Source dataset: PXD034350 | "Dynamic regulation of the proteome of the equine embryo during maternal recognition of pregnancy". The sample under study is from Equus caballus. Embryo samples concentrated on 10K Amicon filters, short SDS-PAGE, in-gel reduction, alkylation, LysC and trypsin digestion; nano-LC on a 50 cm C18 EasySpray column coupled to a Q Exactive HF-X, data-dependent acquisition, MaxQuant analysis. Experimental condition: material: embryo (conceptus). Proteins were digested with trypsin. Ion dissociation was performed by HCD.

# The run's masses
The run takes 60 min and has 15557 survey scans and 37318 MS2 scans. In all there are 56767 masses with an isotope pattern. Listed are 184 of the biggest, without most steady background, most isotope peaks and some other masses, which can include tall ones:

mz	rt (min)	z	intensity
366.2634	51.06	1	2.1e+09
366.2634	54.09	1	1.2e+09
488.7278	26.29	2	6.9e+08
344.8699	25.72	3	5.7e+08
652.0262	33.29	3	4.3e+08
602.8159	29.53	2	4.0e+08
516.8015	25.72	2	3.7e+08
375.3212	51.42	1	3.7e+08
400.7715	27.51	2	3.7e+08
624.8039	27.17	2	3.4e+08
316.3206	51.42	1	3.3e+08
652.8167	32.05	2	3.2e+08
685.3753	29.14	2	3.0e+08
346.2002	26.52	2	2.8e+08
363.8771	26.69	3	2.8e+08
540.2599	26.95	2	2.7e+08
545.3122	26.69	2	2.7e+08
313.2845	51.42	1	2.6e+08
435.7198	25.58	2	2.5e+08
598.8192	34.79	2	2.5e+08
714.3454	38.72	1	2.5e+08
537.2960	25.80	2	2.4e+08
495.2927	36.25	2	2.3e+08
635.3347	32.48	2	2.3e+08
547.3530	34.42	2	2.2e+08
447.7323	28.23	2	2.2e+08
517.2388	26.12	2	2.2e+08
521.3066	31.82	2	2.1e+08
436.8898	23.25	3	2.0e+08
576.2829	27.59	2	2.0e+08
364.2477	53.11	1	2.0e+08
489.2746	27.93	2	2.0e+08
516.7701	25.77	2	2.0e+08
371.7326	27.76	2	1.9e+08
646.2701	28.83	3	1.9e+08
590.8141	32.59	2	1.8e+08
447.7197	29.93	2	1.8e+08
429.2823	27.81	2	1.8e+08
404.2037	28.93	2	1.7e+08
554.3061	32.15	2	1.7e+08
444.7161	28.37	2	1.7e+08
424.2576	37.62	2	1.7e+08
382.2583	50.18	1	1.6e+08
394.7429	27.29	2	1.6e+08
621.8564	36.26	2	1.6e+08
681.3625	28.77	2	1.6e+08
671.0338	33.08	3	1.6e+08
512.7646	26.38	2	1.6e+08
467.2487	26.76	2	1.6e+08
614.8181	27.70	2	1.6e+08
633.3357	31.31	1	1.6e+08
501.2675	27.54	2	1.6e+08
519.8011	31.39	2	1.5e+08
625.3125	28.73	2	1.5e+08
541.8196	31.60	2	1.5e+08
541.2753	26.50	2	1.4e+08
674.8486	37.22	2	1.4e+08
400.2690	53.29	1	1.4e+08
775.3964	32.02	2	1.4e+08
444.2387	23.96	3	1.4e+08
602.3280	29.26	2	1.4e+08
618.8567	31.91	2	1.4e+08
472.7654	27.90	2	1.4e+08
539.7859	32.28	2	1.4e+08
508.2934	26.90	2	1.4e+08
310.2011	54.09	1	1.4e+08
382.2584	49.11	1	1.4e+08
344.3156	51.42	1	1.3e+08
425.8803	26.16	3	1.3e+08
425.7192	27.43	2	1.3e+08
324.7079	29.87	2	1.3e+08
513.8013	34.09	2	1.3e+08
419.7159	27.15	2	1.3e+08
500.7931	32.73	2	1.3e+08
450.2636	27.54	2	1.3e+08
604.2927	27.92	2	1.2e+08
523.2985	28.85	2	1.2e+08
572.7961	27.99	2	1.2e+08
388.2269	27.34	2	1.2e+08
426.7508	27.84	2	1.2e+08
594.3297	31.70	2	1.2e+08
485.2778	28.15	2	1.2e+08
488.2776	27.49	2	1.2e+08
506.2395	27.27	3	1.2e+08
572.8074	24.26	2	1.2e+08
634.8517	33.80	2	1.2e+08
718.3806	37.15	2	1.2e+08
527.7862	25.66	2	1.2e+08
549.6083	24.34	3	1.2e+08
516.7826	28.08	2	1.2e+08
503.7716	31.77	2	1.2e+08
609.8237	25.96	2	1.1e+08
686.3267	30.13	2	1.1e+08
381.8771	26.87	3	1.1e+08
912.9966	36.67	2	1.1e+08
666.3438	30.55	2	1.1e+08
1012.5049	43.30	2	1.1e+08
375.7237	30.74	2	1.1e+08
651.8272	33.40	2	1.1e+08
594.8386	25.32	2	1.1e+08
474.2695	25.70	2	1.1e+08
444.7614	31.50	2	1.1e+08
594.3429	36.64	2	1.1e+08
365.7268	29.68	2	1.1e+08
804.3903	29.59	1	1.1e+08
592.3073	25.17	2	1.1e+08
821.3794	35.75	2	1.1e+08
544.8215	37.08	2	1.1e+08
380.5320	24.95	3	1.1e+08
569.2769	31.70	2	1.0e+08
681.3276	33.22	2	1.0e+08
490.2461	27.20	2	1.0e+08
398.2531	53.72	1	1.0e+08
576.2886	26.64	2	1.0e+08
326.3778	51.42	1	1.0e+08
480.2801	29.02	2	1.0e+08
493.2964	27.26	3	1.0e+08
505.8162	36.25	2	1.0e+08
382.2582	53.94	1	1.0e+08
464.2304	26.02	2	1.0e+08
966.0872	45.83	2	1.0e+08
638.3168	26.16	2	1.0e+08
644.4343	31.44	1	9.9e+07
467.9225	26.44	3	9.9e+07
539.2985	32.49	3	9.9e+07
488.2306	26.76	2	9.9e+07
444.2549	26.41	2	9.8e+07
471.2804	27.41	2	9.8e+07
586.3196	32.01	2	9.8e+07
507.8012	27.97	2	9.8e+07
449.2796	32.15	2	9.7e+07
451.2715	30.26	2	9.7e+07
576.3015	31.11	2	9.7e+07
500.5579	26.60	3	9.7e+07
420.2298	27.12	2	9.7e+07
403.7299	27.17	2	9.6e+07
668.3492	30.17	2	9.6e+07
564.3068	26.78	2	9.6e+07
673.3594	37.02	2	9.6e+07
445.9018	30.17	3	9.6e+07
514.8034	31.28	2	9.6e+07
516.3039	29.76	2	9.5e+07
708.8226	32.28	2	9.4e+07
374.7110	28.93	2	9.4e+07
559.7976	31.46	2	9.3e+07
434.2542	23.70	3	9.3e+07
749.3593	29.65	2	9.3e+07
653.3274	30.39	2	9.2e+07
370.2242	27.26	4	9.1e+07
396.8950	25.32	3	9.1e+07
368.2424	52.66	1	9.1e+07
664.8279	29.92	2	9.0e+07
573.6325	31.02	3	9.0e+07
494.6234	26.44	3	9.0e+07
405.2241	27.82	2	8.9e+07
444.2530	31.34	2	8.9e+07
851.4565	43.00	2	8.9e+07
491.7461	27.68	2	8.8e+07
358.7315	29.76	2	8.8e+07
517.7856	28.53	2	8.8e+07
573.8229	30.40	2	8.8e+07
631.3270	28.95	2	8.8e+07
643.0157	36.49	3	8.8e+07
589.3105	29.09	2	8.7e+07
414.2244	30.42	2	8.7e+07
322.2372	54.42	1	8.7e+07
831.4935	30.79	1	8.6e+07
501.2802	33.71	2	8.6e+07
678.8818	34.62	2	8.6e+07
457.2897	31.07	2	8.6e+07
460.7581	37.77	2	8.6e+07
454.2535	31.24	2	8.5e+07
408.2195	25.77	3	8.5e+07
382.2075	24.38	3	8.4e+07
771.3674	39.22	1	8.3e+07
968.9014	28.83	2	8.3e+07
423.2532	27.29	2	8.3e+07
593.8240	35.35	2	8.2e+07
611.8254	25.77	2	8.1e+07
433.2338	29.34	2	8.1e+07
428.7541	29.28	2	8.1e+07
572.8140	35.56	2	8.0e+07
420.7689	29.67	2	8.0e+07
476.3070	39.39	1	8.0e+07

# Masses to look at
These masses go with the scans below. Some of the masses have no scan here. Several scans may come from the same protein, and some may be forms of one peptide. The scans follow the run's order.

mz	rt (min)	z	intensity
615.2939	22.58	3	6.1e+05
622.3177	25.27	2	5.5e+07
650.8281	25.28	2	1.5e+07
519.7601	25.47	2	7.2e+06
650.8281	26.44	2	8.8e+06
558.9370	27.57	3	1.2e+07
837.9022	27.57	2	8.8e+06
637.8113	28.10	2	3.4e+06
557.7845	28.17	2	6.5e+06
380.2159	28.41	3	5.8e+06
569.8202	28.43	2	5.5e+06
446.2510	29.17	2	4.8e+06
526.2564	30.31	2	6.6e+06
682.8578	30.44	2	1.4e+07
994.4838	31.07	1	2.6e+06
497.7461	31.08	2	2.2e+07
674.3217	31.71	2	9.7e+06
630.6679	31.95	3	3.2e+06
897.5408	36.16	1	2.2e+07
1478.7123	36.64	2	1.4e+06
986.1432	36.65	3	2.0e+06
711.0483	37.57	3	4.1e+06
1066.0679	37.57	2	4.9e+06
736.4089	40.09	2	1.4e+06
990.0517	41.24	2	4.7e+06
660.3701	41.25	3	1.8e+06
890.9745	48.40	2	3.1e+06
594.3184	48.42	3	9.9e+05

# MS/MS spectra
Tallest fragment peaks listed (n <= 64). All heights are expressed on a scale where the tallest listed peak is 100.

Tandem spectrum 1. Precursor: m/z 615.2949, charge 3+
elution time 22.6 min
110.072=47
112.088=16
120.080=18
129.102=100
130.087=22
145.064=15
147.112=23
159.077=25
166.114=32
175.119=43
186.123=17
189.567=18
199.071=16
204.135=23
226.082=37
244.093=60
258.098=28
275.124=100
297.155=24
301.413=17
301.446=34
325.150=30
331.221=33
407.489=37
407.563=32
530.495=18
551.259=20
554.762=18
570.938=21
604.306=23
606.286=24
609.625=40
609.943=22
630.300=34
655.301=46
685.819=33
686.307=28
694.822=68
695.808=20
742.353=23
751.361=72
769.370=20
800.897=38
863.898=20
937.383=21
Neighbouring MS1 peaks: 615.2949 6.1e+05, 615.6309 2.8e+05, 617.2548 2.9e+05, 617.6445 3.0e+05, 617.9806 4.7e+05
Matched peaks:
751.361	y12(2+)
694.822	y11(2+)
244.093	b2
110.072	H immonium
175.119	y1
609.625	precursor-17(3+)
800.897	y13(2+)
226.082	b2-18
630.300	y10(2+)
685.819	y11-18(2+)
331.221	y2
166.114	y2(2+)
325.150	b3-18
686.307	y11-17(2+)
159.077	internal GT
742.353	y12-18(2+)
554.762	b9-17(2+)
112.088	R-17 immonium
Best hit: ENVIETMK(+43.01)HDGTDRR
Match confidence: 70%
Runners-up: none in contention

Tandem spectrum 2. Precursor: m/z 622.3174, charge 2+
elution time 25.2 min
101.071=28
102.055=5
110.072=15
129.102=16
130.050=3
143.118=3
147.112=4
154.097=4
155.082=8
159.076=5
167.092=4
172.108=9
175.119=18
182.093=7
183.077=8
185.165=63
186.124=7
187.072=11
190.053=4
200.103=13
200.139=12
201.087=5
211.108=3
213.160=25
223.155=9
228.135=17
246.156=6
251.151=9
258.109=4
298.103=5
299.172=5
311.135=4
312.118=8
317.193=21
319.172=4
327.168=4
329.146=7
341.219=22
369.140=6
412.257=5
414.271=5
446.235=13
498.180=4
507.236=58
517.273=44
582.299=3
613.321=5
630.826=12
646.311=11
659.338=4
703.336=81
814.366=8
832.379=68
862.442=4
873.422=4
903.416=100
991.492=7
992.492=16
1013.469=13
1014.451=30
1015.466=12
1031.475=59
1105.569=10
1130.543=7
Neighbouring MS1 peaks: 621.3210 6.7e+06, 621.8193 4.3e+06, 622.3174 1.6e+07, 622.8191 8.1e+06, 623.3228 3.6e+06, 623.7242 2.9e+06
Matched peaks:
903.416	y9
703.336	y7
832.379	y8
185.165	a2
1031.475	y10
507.236	y10-18(2+)
517.273	y5
1014.451	y10-17
101.071	Q immonium
213.160	b2
341.219	b3
317.193	y3
175.119	y1
228.135	internal VQ
446.235	y4
200.103	internal QA
1013.469	y10-18
200.139	internal VQ-28
646.311	y6
187.072	internal EG
172.108	internal QA-28
814.366	y8-18
183.077	internal AE-18
1130.543	y11
329.146	internal QAE
246.156	y2
159.076	internal EG-28
102.055	E immonium
412.257	b4
201.087	internal AE
299.172	internal VQA
258.109	internal AEG
311.135	internal QAE-18
Best hit: IVQAEGEAEAAR
Match confidence: 99%
Runners-up: none in contention

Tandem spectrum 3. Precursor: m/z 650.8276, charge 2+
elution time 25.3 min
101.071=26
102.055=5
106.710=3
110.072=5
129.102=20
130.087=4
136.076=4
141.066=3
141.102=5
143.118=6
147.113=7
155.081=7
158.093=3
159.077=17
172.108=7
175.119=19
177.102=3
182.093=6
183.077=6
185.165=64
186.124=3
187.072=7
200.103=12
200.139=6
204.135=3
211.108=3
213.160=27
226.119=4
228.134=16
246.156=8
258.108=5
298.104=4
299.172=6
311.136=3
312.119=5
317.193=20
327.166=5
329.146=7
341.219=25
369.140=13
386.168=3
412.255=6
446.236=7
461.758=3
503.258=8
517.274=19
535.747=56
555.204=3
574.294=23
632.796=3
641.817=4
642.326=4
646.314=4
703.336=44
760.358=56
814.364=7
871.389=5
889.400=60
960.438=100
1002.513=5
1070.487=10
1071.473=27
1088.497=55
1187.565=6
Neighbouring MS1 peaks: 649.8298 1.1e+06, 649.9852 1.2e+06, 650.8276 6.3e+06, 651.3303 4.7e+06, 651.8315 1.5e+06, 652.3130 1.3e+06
Matched peaks:
960.438	y9
185.165	a2
889.400	y8
535.747	y10-18(2+)
1088.497	y10
703.336	y7
1071.473	y10-17
213.160	b2
101.071	Q immonium
341.219	b3
317.193	y3
517.274	y5
175.119	y1
159.077	internal GE-28
228.134	internal VQ
200.103	internal QA
1070.487	y10-18
246.156	y2
172.108	internal QA-28
446.236	y4
187.072	internal GE
1187.565	y11
299.172	internal VQA
200.139	internal VQ-28
412.255	b4
102.055	E immonium
258.108	internal AE(+57.02)
871.389	y8-18
646.314	y6
641.817	precursor-18(2+)
158.093	y1-17
386.168	internal QAE(+57.02)
Best hit: IVQAE(+57.02)GEAEAAR
Match confidence: 40%
Runners-up: IVQAEGE(+57.02)AEAAR (15%); IVQAEGEAE(+57.02)AAR (15%)

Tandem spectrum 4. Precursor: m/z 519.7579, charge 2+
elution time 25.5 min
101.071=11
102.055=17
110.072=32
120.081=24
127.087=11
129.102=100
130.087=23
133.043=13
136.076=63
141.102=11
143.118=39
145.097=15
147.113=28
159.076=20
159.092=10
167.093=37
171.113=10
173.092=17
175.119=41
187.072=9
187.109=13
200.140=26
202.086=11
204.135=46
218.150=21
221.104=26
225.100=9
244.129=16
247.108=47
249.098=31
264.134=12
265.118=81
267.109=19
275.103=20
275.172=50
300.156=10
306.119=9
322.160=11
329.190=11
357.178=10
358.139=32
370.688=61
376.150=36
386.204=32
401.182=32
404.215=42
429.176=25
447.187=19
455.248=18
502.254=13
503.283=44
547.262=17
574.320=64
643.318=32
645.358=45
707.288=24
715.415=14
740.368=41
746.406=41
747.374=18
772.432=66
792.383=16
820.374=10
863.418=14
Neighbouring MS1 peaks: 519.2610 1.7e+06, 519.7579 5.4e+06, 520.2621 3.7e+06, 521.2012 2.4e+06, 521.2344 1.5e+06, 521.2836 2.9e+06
Matched peaks:
129.102	y1-18
265.118	a2
574.320	y5
136.076	Y immonium
645.358	y6
503.283	y4
404.215	y3
746.406	y7
376.150	b3-18
386.204	y3-18
147.113	y1
200.140	y2-18
130.087	y1-17
218.150	y2
275.103	b2-18
447.187	b4-18
102.055	a1
244.129	internal TAA
357.178	internal AVE(+57.02)
Best hit: EYTAAVE(+57.02)AK
Match confidence: 75%
Runners-up: none in contention

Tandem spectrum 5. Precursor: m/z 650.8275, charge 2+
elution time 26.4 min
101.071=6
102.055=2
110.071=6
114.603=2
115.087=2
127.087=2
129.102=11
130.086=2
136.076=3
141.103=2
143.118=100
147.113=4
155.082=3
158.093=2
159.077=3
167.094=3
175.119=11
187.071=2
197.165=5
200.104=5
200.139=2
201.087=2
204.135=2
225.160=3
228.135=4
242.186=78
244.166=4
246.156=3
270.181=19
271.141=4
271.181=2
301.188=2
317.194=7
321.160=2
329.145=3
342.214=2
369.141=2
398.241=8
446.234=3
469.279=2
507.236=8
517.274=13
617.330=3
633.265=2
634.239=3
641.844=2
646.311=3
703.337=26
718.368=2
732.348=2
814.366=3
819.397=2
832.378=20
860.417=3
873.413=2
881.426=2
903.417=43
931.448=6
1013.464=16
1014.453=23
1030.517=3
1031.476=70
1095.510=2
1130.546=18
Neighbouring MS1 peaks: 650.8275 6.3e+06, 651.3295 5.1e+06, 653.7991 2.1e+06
Compared with scan 2, this peptide measures about 57.02 Da heavier. Recurring here: that scan's y4, y5, y6, y7, y8, y9, y10 and y11. Shifted by that mass: scan 2's b2 to 270.181, b3 to 398.241, b4 to 469.279.
Matched peaks:
143.118	a1
242.186	a2
1031.476	y10
903.417	y9
703.337	y7
1014.453	y10-17
832.378	y8
270.181	b2
1130.546	y11
1013.464	y10-18
517.274	y5
175.119	y1
507.236	y10-18(2+)
398.241	b3
317.194	y3
101.071	Q immonium
200.104	internal QA
228.135	internal VQ
646.311	y6
814.366	y8-18
159.077	internal EG-28
446.234	y4
246.156	y2
329.145	internal QAE
200.139	internal VQ-28
102.055	E immonium
187.071	internal EG
469.279	b4
158.093	y1-17
201.087	internal AE
Best hit: (+57.02)-IVQAEGEAEAAR
Match confidence: 80%
Runners-up: none in contention

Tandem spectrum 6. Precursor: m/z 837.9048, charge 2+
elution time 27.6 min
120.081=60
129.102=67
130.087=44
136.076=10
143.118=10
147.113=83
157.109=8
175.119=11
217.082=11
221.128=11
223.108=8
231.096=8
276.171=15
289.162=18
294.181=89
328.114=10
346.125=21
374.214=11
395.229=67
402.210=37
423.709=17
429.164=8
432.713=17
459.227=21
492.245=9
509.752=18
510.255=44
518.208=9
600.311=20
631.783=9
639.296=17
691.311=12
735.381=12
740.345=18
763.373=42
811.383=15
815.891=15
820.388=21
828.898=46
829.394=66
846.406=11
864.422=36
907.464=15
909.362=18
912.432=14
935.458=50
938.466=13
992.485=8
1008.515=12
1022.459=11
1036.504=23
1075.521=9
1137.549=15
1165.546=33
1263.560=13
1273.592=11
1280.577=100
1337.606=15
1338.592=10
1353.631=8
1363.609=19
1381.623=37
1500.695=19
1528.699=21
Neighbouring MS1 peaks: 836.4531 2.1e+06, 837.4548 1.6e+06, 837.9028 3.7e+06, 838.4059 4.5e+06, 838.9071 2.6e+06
Matched peaks:
1280.577	b12
294.181	y2
147.113	y1
129.102	y1-18
395.229	y3
829.394	precursor-17(2+)
120.081	F immonium
935.458	b9
828.898	precursor-18(2+)
510.255	y4
130.087	y1-17
763.373	b7
1381.623	b13
402.210	b4
864.422	b8
1165.546	b11
1036.504	b10
459.227	b9-18(2+)
346.125	internal TED
1528.699	b14
600.311	b6
1500.695	y14-18
1363.609	b13-18
740.345	y6
509.752	b10-18(2+)
432.713	b8(2+)
423.709	b8-18(2+)
639.296	y5
811.383	y7
907.464	a9
276.171	y2-18
1137.549	a11
912.432	y8
1263.560	b12-17
735.381	a7
1008.515	a10
691.311	b13(2+)
374.214	a4
217.082	internal DT
1273.592	y11
846.406	b8-18
328.114	internal TED-18
136.076	Y immonium
631.783	b12-18(2+)
492.245	y4-18
231.096	internal TE
1353.631	a13
Best hit: RSSAPTYTATEDTFK
Match confidence: 99%
Runners-up: none in contention

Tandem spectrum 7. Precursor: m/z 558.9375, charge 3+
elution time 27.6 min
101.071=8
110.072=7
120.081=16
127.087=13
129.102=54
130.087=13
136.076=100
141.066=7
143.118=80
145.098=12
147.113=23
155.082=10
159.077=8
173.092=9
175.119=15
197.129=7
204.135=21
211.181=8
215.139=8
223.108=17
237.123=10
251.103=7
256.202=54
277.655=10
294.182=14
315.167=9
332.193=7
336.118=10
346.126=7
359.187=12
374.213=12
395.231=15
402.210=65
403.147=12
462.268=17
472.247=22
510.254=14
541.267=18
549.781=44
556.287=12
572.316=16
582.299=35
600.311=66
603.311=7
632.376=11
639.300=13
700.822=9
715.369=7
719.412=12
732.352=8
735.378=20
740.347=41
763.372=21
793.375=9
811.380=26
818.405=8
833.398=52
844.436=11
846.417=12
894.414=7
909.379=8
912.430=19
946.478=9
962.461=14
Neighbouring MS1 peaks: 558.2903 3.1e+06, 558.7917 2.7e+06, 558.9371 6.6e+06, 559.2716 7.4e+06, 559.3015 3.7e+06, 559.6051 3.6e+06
Same neutral mass as scan 6, at another charge and at about the same time. Recurring here: scan 6's y1, y2, y3, y4, y5, y6, y7 and y8.
Matched peaks:
136.076	Y immonium
600.311	b6
402.210	b4
129.102	y1-18
740.347	y6
582.299	b6-18
811.380	y7
147.113	y1
763.372	b7
735.378	a7
912.430	y8
120.081	F immonium
572.316	a6
395.231	y3
510.254	y4
294.182	y2
130.087	y1-17
639.300	y5
145.098	internal TA-28
846.417	b8-18
374.213	a4
155.082	internal TA-18
793.375	y7-18
173.092	internal TA
159.077	internal SA
894.414	y8-18
141.066	internal SA-18
346.126	internal TED
Best hit: RSSAPTYTATEDTFK
Match confidence: 99%
Runners-up: none in contention

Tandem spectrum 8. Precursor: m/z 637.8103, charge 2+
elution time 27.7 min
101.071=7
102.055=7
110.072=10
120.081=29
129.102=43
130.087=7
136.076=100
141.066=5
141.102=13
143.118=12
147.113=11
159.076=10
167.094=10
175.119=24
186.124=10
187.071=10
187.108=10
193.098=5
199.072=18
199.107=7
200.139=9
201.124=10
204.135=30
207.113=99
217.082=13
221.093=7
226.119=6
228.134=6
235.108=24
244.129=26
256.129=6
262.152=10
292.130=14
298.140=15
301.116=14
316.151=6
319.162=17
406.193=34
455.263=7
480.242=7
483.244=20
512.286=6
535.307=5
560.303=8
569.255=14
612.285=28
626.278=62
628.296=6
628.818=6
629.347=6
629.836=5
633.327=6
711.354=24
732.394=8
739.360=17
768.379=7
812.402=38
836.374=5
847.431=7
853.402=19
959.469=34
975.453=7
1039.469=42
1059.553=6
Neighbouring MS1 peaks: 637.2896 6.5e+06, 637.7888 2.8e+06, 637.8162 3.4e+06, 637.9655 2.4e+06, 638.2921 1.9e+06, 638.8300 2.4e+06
Matched peaks:
812.402	y7
959.469	y8
120.081	F immonium
612.285	y5
175.119	y1
711.354	y6
483.244	y4
199.072	b2-18
298.140	b3-18
217.082	b2
110.072	H immonium
480.242	y8(2+)
102.055	a1
316.151	b3
Best hit: ESVFTVEGGH(+57.02)R
Match confidence: 70%
Runners-up: none in contention

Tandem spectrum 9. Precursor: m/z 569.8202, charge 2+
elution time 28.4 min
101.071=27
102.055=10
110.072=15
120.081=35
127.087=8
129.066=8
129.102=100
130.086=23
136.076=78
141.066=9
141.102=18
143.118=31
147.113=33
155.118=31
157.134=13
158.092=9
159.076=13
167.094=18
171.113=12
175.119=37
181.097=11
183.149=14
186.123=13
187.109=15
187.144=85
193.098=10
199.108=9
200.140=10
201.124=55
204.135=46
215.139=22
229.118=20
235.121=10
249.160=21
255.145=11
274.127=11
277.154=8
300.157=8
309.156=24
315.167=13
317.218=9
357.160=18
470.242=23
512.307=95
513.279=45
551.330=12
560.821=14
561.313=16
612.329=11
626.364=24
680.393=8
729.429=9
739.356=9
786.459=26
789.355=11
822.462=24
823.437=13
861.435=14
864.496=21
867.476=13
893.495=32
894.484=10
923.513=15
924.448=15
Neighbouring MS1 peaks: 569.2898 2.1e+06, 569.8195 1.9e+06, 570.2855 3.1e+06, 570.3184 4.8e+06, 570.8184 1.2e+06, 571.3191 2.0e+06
Matched peaks:
512.307	y10(2+)
201.124	a2
513.279	b5
175.119	y1
893.495	y9-17
626.364	b6
822.462	y8-17
229.118	b2
561.313	precursor-17(2+)
560.821	precursor-18(2+)
867.476	b9
255.145	y2-17
158.092	y1-17
300.157	b3
Best hit: DLAGRLPSGPR
Match confidence: 99%
Runners-up: none in contention

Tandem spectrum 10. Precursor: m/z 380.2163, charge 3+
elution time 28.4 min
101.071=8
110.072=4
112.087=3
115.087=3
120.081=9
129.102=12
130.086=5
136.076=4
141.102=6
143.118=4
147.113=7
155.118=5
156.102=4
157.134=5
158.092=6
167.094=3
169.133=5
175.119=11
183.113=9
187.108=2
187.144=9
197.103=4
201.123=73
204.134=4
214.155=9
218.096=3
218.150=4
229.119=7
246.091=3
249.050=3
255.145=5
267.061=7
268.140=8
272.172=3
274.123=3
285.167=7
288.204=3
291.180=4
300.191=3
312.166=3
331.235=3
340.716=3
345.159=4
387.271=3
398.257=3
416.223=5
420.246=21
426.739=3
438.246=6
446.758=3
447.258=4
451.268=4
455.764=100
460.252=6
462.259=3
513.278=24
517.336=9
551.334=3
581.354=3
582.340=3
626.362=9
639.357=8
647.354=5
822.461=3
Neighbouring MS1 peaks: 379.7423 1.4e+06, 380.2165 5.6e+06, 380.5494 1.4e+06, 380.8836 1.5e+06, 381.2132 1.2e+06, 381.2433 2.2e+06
The same neutral mass as scan 9, at another charge and at about the same time. Shared peaks include scan 9's b2, b5, b6 and y1.
Matched peaks:
455.764	y9(2+)
201.123	a2
513.278	b5
420.246	y8(2+)
175.119	y1
626.362	b6
229.119	b2
285.167	internal AGR
158.092	y1-17
255.145	y2-17
416.223	y4
112.087	R-17 immonium
446.758	y9-18(2+)
312.166	y3-17
272.172	y2
822.461	y8-17
Best hit: DLAGRLPSGPR
Match confidence: 99%
Runners-up: none in contention

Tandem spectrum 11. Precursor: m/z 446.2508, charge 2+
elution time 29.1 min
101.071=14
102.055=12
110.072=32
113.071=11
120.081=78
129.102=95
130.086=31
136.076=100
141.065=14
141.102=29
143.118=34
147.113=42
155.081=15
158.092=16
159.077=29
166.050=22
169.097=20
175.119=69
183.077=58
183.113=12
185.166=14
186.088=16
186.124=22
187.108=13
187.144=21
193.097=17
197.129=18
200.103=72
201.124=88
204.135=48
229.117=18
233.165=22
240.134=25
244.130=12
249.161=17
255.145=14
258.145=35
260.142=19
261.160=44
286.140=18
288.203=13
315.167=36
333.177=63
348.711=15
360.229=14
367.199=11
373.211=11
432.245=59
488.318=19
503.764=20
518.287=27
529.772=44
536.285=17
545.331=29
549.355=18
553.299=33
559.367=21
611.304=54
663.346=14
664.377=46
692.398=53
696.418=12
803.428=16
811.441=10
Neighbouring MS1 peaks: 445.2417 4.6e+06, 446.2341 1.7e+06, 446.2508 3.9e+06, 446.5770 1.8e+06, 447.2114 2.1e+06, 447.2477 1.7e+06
Matched peaks:
129.102	y1-18
120.081	F immonium
200.103	b2
333.177	y2
432.245	y3
183.077	b2-17
692.398	y5
147.113	y1
315.167	y2-18
130.086	y1-17
545.331	y4
803.428	y6-17
360.229	internal FLV
101.071	Q immonium
Best hit: AQFLVE(+57.02)K
Match confidence: 70%
Runners-up: none in contention

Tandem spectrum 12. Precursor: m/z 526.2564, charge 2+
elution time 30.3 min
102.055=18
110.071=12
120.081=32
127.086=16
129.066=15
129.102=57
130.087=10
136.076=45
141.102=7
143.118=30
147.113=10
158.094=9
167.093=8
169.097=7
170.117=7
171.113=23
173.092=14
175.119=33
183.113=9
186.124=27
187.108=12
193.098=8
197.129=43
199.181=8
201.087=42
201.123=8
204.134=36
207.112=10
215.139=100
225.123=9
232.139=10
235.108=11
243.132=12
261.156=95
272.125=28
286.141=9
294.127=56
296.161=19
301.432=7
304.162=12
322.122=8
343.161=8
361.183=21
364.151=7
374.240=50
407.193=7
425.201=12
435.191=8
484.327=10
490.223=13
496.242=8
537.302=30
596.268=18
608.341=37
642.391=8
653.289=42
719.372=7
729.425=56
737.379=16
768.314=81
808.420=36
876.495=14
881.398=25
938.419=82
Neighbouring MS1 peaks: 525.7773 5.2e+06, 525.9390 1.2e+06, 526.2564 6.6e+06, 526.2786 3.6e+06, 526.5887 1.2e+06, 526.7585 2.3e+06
Matched peaks:
938.419	y7
768.314	y5
136.076	Y immonium
653.289	y4
175.119	y1
143.118	a2
881.398	y6
171.113	b2
361.183	y2
102.055	E immonium
490.223	y3
158.094	y1-17
286.141	internal GLD
Best hit: LGLDYEE(+57.02)R
Match confidence: 55%
Runners-up: LGLDYE(+57.02)ER (15%)

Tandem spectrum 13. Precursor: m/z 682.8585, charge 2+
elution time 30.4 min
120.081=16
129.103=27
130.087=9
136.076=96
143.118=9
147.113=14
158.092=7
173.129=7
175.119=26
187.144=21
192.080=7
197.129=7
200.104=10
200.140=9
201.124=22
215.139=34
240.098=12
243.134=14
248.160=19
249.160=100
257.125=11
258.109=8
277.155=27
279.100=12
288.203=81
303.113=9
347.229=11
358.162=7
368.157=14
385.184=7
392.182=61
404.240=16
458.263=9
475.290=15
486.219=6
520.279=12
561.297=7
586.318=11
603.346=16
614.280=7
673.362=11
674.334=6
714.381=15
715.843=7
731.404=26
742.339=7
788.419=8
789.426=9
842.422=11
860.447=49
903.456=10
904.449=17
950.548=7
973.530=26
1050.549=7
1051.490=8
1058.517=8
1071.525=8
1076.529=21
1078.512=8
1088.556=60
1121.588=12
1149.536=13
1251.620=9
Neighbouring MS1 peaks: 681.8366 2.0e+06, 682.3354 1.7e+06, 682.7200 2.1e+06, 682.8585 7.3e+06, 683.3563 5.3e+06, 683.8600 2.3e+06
Matched peaks:
249.160	a2
136.076	Y immonium
392.182	b3
1088.556	y9
860.447	y7
215.139	internal IE-28
129.103	y1-18
277.155	b2
973.530	y8
731.404	y6
201.124	internal VT
248.160	y2
603.346	y5
475.290	y4
714.381	y6-17
147.113	y1
243.134	internal IE
240.098	internal EQ-18
257.125	internal QQ
347.229	y3
586.318	y5-17
1251.620	y10
458.263	y4-17
130.087	y1-17
258.109	internal EQ
1071.525	y9-17
385.184	internal QQQ
173.129	internal VT-28
358.162	internal DIE
486.219	internal DIEQ
Best hit: LYDIEQQQVTK
Match confidence: 99%
Runners-up: none in contention

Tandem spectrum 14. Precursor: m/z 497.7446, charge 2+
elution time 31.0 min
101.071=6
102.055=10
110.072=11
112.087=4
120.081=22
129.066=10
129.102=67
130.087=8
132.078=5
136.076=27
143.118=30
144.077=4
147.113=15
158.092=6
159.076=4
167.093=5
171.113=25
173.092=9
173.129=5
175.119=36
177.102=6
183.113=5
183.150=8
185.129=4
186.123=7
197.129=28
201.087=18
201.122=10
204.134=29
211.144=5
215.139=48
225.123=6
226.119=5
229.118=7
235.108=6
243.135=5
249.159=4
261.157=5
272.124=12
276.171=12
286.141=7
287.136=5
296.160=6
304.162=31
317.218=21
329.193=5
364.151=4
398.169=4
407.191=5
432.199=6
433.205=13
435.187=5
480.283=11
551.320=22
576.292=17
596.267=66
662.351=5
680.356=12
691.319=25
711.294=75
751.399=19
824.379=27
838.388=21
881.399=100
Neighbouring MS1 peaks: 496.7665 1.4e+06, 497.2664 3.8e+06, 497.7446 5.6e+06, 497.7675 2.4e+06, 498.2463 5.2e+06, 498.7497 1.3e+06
Matched peaks:
881.399	y7
711.294	y5
596.267	y4
175.119	y1
304.162	y2
143.118	a2
136.076	Y immonium
824.379	y6
171.113	b2
433.205	y3
201.122	internal LD-28
102.055	E immonium
229.118	internal LD
286.141	internal GLD
432.199	y7-18(2+)
158.092	y1-17
287.136	y2-17
112.087	R-17 immonium
Best hit: LGLDYEER
Match confidence: 99%
Runners-up: none in contention

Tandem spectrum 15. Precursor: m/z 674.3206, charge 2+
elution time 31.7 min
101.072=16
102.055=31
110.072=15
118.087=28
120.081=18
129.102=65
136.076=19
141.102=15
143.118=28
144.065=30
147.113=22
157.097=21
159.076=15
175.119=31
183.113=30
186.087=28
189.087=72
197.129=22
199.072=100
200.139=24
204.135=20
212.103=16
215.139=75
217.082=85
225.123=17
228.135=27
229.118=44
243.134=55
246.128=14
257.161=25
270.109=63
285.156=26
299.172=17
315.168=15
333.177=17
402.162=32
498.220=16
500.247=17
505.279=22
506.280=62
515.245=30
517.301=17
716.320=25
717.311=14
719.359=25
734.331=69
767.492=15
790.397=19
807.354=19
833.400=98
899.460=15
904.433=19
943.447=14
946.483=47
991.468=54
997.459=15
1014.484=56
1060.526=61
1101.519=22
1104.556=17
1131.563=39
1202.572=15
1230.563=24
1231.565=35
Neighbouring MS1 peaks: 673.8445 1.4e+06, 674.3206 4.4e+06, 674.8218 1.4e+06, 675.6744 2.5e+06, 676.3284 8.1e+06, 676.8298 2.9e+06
Matched peaks:
199.072	b2-18
833.400	y7
217.082	b2
189.087	a2
734.331	y6
270.109	b3-18
1060.526	y9
1014.484	b9
946.483	y8
229.118	y2-18
1131.563	y10
1231.565	b11+i
402.162	b4
102.055	E immonium
515.245	b5
118.087	y1
186.087	internal AN
228.135	internal NL
716.320	y6-18
1230.563	b11
200.139	internal NL-28
1101.519	b10
299.172	internal ANL
500.247	internal VRED
498.220	b5-17
899.460	b8
997.459	b9-17
1202.572	a11
717.311	y6-17
Best hit: DTANLVREDSEV
Match confidence: 99%
Runners-up: none in contention

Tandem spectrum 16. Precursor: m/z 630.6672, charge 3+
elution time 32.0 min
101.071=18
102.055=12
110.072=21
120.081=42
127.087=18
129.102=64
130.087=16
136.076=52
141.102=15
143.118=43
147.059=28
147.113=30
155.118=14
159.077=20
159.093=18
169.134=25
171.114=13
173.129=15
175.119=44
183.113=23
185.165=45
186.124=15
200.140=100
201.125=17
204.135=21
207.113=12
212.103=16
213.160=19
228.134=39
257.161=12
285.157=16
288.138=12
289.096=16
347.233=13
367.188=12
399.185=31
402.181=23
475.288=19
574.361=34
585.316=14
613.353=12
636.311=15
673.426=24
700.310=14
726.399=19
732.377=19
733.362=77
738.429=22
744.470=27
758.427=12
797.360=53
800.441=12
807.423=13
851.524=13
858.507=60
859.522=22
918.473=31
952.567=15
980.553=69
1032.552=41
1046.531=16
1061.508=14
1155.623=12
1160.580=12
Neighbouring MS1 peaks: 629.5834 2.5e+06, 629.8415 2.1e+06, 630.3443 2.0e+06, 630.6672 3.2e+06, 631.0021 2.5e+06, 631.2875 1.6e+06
Matched peaks:
733.362	y6-64
980.553	b9
797.360	y6
136.076	Y immonium
185.165	a2
175.119	y1
399.185	y6(2+)
738.429	b7
213.160	b2
101.071	Q immonium
636.311	y5-64
700.310	y5
367.188	y6-64(2+)
102.055	E immonium
Best hit: VLSRPNALELPSM(+15.99)YQR
Match confidence: 90%
Runners-up: none in contention

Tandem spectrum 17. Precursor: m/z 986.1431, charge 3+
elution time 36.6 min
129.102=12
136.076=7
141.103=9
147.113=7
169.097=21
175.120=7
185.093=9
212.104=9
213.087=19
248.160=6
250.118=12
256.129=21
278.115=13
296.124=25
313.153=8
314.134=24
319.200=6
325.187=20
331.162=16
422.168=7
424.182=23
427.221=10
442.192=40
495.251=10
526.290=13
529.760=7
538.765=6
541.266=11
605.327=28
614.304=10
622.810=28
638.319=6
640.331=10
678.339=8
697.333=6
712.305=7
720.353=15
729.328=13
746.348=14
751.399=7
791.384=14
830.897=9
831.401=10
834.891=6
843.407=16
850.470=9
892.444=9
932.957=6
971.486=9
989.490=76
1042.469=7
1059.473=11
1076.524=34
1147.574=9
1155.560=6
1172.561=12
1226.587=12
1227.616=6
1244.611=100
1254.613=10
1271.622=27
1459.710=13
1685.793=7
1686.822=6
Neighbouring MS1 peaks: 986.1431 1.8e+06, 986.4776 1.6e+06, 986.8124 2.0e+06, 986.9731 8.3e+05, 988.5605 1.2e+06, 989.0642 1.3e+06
Matched peaks:
1244.611	y13
989.490	y10
442.192	internal PDTQ
1076.524	y11
605.327	y6
622.810	y13(2+)
1271.622	b12
296.124	internal PSE-18
314.134	internal PSE
256.129	internal PAS
169.097	internal PA
325.187	internal PIN
213.087	internal PD
843.407	b8
720.353	y7
791.384	y8
746.348	b7
526.290	internal PSEIV
729.328	b7-17
278.115	b2
1226.587	y13-18
250.118	a2
1172.561	b11
129.102	y1-18
1059.473	b10
495.251	y10(2+)
614.304	b6-18
1254.613	b12-17
427.221	internal PSEI
141.103	internal PA-28
212.104	internal NP
185.093	internal SP
1147.574	y12
892.444	y9
971.486	y10-18
422.168	b4
1685.793	y17
529.760	y11-18(2+)
147.113	y1
136.076	Y immonium
248.160	y2
319.200	y3
834.891	y17-17(2+)
538.765	y11(2+)
638.319	internal PINPSE
Best hit: NYGSPINPSEIVPDTQPASPTADGTQATK
Match confidence: 99%
Runners-up: none in contention

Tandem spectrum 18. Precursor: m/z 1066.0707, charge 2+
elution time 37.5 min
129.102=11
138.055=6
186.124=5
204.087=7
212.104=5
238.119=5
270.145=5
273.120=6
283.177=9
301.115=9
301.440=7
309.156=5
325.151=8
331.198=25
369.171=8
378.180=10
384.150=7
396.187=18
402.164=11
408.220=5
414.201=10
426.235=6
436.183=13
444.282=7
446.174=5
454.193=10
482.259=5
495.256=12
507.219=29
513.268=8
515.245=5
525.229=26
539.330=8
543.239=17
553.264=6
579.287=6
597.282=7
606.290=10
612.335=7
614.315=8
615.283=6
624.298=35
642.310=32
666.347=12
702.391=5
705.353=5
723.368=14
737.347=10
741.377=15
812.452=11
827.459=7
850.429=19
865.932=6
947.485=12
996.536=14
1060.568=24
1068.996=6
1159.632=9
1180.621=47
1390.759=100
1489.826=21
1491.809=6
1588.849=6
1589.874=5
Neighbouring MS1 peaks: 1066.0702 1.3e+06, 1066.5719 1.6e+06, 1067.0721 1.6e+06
Matched peaks:
1390.759	y14
1180.621	y12
624.298	b7-18
642.310	b7
525.229	b6-18
331.198	y3
1489.826	y15
543.239	b6
741.377	b8
723.368	b8-18
996.536	y10
812.452	y8
129.102	y1-18
454.193	b5-18
614.315	a7
444.282	y4
553.264	internal PSPAAE
515.245	a6
270.145	internal PTA
482.259	internal PAAEI
Best hit: ESGPTAVVPLPSPSPAAEIPSK
Match confidence: 90%
Runners-up: none in contention

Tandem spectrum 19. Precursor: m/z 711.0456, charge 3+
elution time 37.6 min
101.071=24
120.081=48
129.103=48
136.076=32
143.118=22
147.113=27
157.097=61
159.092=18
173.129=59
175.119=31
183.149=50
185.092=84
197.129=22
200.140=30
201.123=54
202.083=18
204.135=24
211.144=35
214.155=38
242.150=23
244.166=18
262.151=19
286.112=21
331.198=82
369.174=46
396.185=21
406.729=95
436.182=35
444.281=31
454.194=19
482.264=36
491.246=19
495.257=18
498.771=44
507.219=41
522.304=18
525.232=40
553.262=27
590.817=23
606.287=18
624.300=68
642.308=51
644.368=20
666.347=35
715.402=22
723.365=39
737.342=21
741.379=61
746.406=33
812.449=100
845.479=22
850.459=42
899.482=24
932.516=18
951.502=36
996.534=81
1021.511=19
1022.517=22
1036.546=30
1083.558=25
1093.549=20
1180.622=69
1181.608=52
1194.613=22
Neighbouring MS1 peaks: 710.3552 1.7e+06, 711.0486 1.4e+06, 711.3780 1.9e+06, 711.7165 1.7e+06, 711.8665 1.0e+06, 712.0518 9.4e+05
Same neutral mass as scan 18, at another charge and at about the same time. Recurring here: that scan's b7, b8, y3, y4, y8, y10 and y12.
Matched peaks:
812.449	y8
406.729	y8(2+)
185.092	internal PS
331.198	y3
996.534	y10
1180.622	y12
624.300	b7-18
741.379	b8
157.097	y3-18(2+)
642.308	b7
183.149	internal PL-28
129.103	y1-18
369.174	internal PSPS
498.771	y10(2+)
525.232	b6-18
723.365	b8-18
482.264	internal PAAEI
211.144	internal PL
444.281	y4
147.113	y1
553.262	internal PSPAAE
1083.558	y11
899.482	y9
590.817	y12(2+)
715.402	y7
197.129	internal VP
644.368	y6
454.194	b5-18
Best hit: ESGPTAVVPLPSPSPAAEIPSK
Match confidence: 99%
Runners-up: none in contention

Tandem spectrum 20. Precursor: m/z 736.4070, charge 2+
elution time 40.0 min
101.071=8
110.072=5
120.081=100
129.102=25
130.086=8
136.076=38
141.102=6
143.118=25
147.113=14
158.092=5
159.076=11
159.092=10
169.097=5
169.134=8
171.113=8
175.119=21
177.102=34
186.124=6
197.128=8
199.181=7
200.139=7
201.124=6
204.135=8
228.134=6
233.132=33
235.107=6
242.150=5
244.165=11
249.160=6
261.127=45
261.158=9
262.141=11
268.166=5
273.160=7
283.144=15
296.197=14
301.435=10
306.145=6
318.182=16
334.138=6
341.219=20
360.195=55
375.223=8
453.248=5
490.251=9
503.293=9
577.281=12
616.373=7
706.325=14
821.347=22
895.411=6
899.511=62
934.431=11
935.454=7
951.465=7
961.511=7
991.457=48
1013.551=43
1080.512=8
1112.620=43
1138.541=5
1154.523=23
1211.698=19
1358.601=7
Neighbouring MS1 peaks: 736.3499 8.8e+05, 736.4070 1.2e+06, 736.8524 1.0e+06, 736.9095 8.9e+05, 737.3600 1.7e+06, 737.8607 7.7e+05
Matched peaks:
899.511	y7
360.195	b3
261.127	b2
1112.620	y9
1013.551	y8
233.132	a2
175.119	y1
1211.698	y10
296.197	b3-64
159.092	W immonium
503.293	y4
197.128	b2-64
101.071	Q immonium
616.373	y5
158.092	y1-17
Best hit: M(+15.99)LVVNPWLTQVR
Match confidence: 99%
Runners-up: none in contention
Another precursor seems to contribute: LGFYGLDESDLDK (2+), giving y1 147.113, b2 171.113, y2 262.141, b3 318.182, y3 375.223, y4 490.251, y5 577.281, y6 706.325, y8 934.431, y9 991.457, y10 1154.523

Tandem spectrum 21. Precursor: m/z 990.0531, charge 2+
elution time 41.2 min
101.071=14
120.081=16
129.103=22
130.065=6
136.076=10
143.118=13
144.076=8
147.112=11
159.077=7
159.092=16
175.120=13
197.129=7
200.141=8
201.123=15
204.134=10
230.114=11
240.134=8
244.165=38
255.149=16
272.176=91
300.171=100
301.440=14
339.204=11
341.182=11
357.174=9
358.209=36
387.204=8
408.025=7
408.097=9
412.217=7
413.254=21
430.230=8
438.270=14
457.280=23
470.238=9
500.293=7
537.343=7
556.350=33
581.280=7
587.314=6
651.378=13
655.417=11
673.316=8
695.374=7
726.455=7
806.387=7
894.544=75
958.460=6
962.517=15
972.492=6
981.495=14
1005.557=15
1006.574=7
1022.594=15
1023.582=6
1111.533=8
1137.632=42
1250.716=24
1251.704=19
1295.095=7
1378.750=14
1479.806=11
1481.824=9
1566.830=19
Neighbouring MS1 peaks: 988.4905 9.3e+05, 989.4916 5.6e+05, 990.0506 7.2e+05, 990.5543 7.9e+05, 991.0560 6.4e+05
Matched peaks:
300.171	b2
272.176	a2
894.544	y9
1137.632	y11
244.165	y2
358.209	y3
556.350	y5
1250.716	y12
457.280	y4
129.103	y1-18
413.254	b3
1566.830	y15
159.092	W immonium
201.123	internal IS
1005.557	y10-17
1022.594	y10
1378.750	y13
101.071	Q immonium
438.270	internal PAAVV
1479.806	y14
230.114	internal TQ
339.204	internal PAAV
147.112	y1
341.182	y3-17
655.417	y6
357.174	internal QLD
240.134	internal PAA
430.230	internal ISTQ
537.343	internal PAAVVV
726.455	y7
500.293	b4
Best hit: WLISTQLDQPAAVVVNPK
Match confidence: 99%
Runners-up: none in contention

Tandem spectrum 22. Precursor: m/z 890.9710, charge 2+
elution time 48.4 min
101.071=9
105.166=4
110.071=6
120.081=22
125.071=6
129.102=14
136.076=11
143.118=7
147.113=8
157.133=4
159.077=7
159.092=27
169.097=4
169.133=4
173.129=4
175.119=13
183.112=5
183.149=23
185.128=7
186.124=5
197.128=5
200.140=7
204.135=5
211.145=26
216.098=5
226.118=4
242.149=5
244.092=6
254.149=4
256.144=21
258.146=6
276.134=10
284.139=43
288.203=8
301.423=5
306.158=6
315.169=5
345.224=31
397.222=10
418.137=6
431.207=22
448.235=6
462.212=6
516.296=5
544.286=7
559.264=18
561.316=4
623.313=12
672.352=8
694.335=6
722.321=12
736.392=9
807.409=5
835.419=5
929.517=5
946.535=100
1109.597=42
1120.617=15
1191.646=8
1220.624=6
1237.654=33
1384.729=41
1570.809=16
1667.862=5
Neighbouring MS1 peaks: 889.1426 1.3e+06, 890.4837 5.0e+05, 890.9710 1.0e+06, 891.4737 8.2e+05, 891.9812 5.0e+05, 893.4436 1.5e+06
Matched peaks:
946.535	y7
284.139	internal PW
1109.597	y8
1384.729	y10
1237.654	y9
159.092	W immonium
211.145	b2
183.149	a2
431.207	internal PWF
120.081	F immonium
256.144	internal PW-28
559.264	internal PWFQ
1570.809	y11
175.119	y1
623.313	y4
136.076	Y immonium
397.222	b3
276.134	internal FQ
736.392	y5
101.071	Q immonium
672.352	b5
288.203	y2
544.286	b4
462.212	internal WFQ
1220.624	y9-17
835.419	b6
1667.862	y12
929.517	y7-17
516.296	a4
Best hit: IPWFQYPIIYD(+57.02)IR
Match confidence: 65%
Runners-up: none in contention

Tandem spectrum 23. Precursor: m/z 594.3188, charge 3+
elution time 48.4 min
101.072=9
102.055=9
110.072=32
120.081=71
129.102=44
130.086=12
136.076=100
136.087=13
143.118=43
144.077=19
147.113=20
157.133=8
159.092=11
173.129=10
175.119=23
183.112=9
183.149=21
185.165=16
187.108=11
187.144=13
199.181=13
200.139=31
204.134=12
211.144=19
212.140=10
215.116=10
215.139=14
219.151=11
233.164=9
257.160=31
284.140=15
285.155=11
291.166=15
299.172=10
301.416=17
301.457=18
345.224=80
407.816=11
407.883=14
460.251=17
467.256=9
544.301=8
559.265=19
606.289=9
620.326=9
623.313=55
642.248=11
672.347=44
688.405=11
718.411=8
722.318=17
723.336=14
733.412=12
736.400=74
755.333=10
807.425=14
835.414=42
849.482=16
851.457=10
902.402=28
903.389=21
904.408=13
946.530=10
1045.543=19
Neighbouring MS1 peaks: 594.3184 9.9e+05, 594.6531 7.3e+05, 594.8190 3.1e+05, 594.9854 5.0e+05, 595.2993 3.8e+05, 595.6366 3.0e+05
Matched peaks: none made
Best hit: not identified

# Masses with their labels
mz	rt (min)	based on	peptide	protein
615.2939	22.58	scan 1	ENVIETMK(+43.01)HDGTDRR (uncertain)	LRP2, if the peptide is right
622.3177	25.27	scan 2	IVQAEGEAEAAR	PHB2
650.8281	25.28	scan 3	IVQAE(+57.02)GEAEAAR (only a guess)	PHB2, if the peptide is right
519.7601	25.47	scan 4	EYTAAVE(+57.02)AK (uncertain)	PHB2, if the peptide is right
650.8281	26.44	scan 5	(+57.02)-IVQAEGEAEAAR (uncertain)	PHB2, if the peptide is right
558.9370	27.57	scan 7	RSSAPTYTATEDTFK	LRP2
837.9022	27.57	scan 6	RSSAPTYTATEDTFK	LRP2
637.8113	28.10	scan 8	ESVFTVEGGH(+57.02)R (uncertain)	PHB2, if the peptide is right
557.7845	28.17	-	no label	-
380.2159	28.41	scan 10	DLAGRLPSGPR	PHB2
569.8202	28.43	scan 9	DLAGRLPSGPR	PHB2
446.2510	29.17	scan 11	AQFLVE(+57.02)K (uncertain)	PHB2, if the peptide is right
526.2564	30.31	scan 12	LGLDYEE(+57.02)R (uncertain)	PHB2, if the peptide is right
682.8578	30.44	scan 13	LYDIEQQQVTK	CRYL1
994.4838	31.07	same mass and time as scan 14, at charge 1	LGLDYEER	PHB2
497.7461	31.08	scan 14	LGLDYEER	PHB2
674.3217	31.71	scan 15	DTANLVREDSEV	LRP2
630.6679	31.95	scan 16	VLSRPNALELPSM(+15.99)YQR	PHB2
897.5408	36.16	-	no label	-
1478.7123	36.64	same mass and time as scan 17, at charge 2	NYGSPINPSEIVPDTQPASPTADGTQATK	LRP2
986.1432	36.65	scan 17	NYGSPINPSEIVPDTQPASPTADGTQATK	LRP2
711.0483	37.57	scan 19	ESGPTAVVPLPSPSPAAEIPSK	LRP2
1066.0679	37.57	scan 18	ESGPTAVVPLPSPSPAAEIPSK	LRP2
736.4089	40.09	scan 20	M(+15.99)LVVNPWLTQVR	LRP2
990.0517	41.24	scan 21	WLISTQLDQPAAVVVNPK	LRP2
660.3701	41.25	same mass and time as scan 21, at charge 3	WLISTQLDQPAAVVVNPK	LRP2
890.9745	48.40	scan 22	IPWFQYPIIYD(+57.02)IR (uncertain)	PHB2, if the peptide is right
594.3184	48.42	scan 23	no label	-

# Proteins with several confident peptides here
- Scans 2, 9, 10, 14 and 16: 4 peptides of Prohibitin (PHB2, F6XXH8). These scans cover residues 7-17, 108-131 and 225-236 of its 299 residues. Scans 3, 4, 5, 8, 11, 12 and 22 may belong here too.
- Scans 6, 7, 15, 17, 18, 19, 20 and 21: 6 peptides of Low-density lipoprotein receptor-related protein 2 (LRP2, F6ZGI6). These scans cover residues 4184-4201, 4314-4325, 4558-4586 and 4614-4662 of its 4662 residues. Scan 1 may belong here too.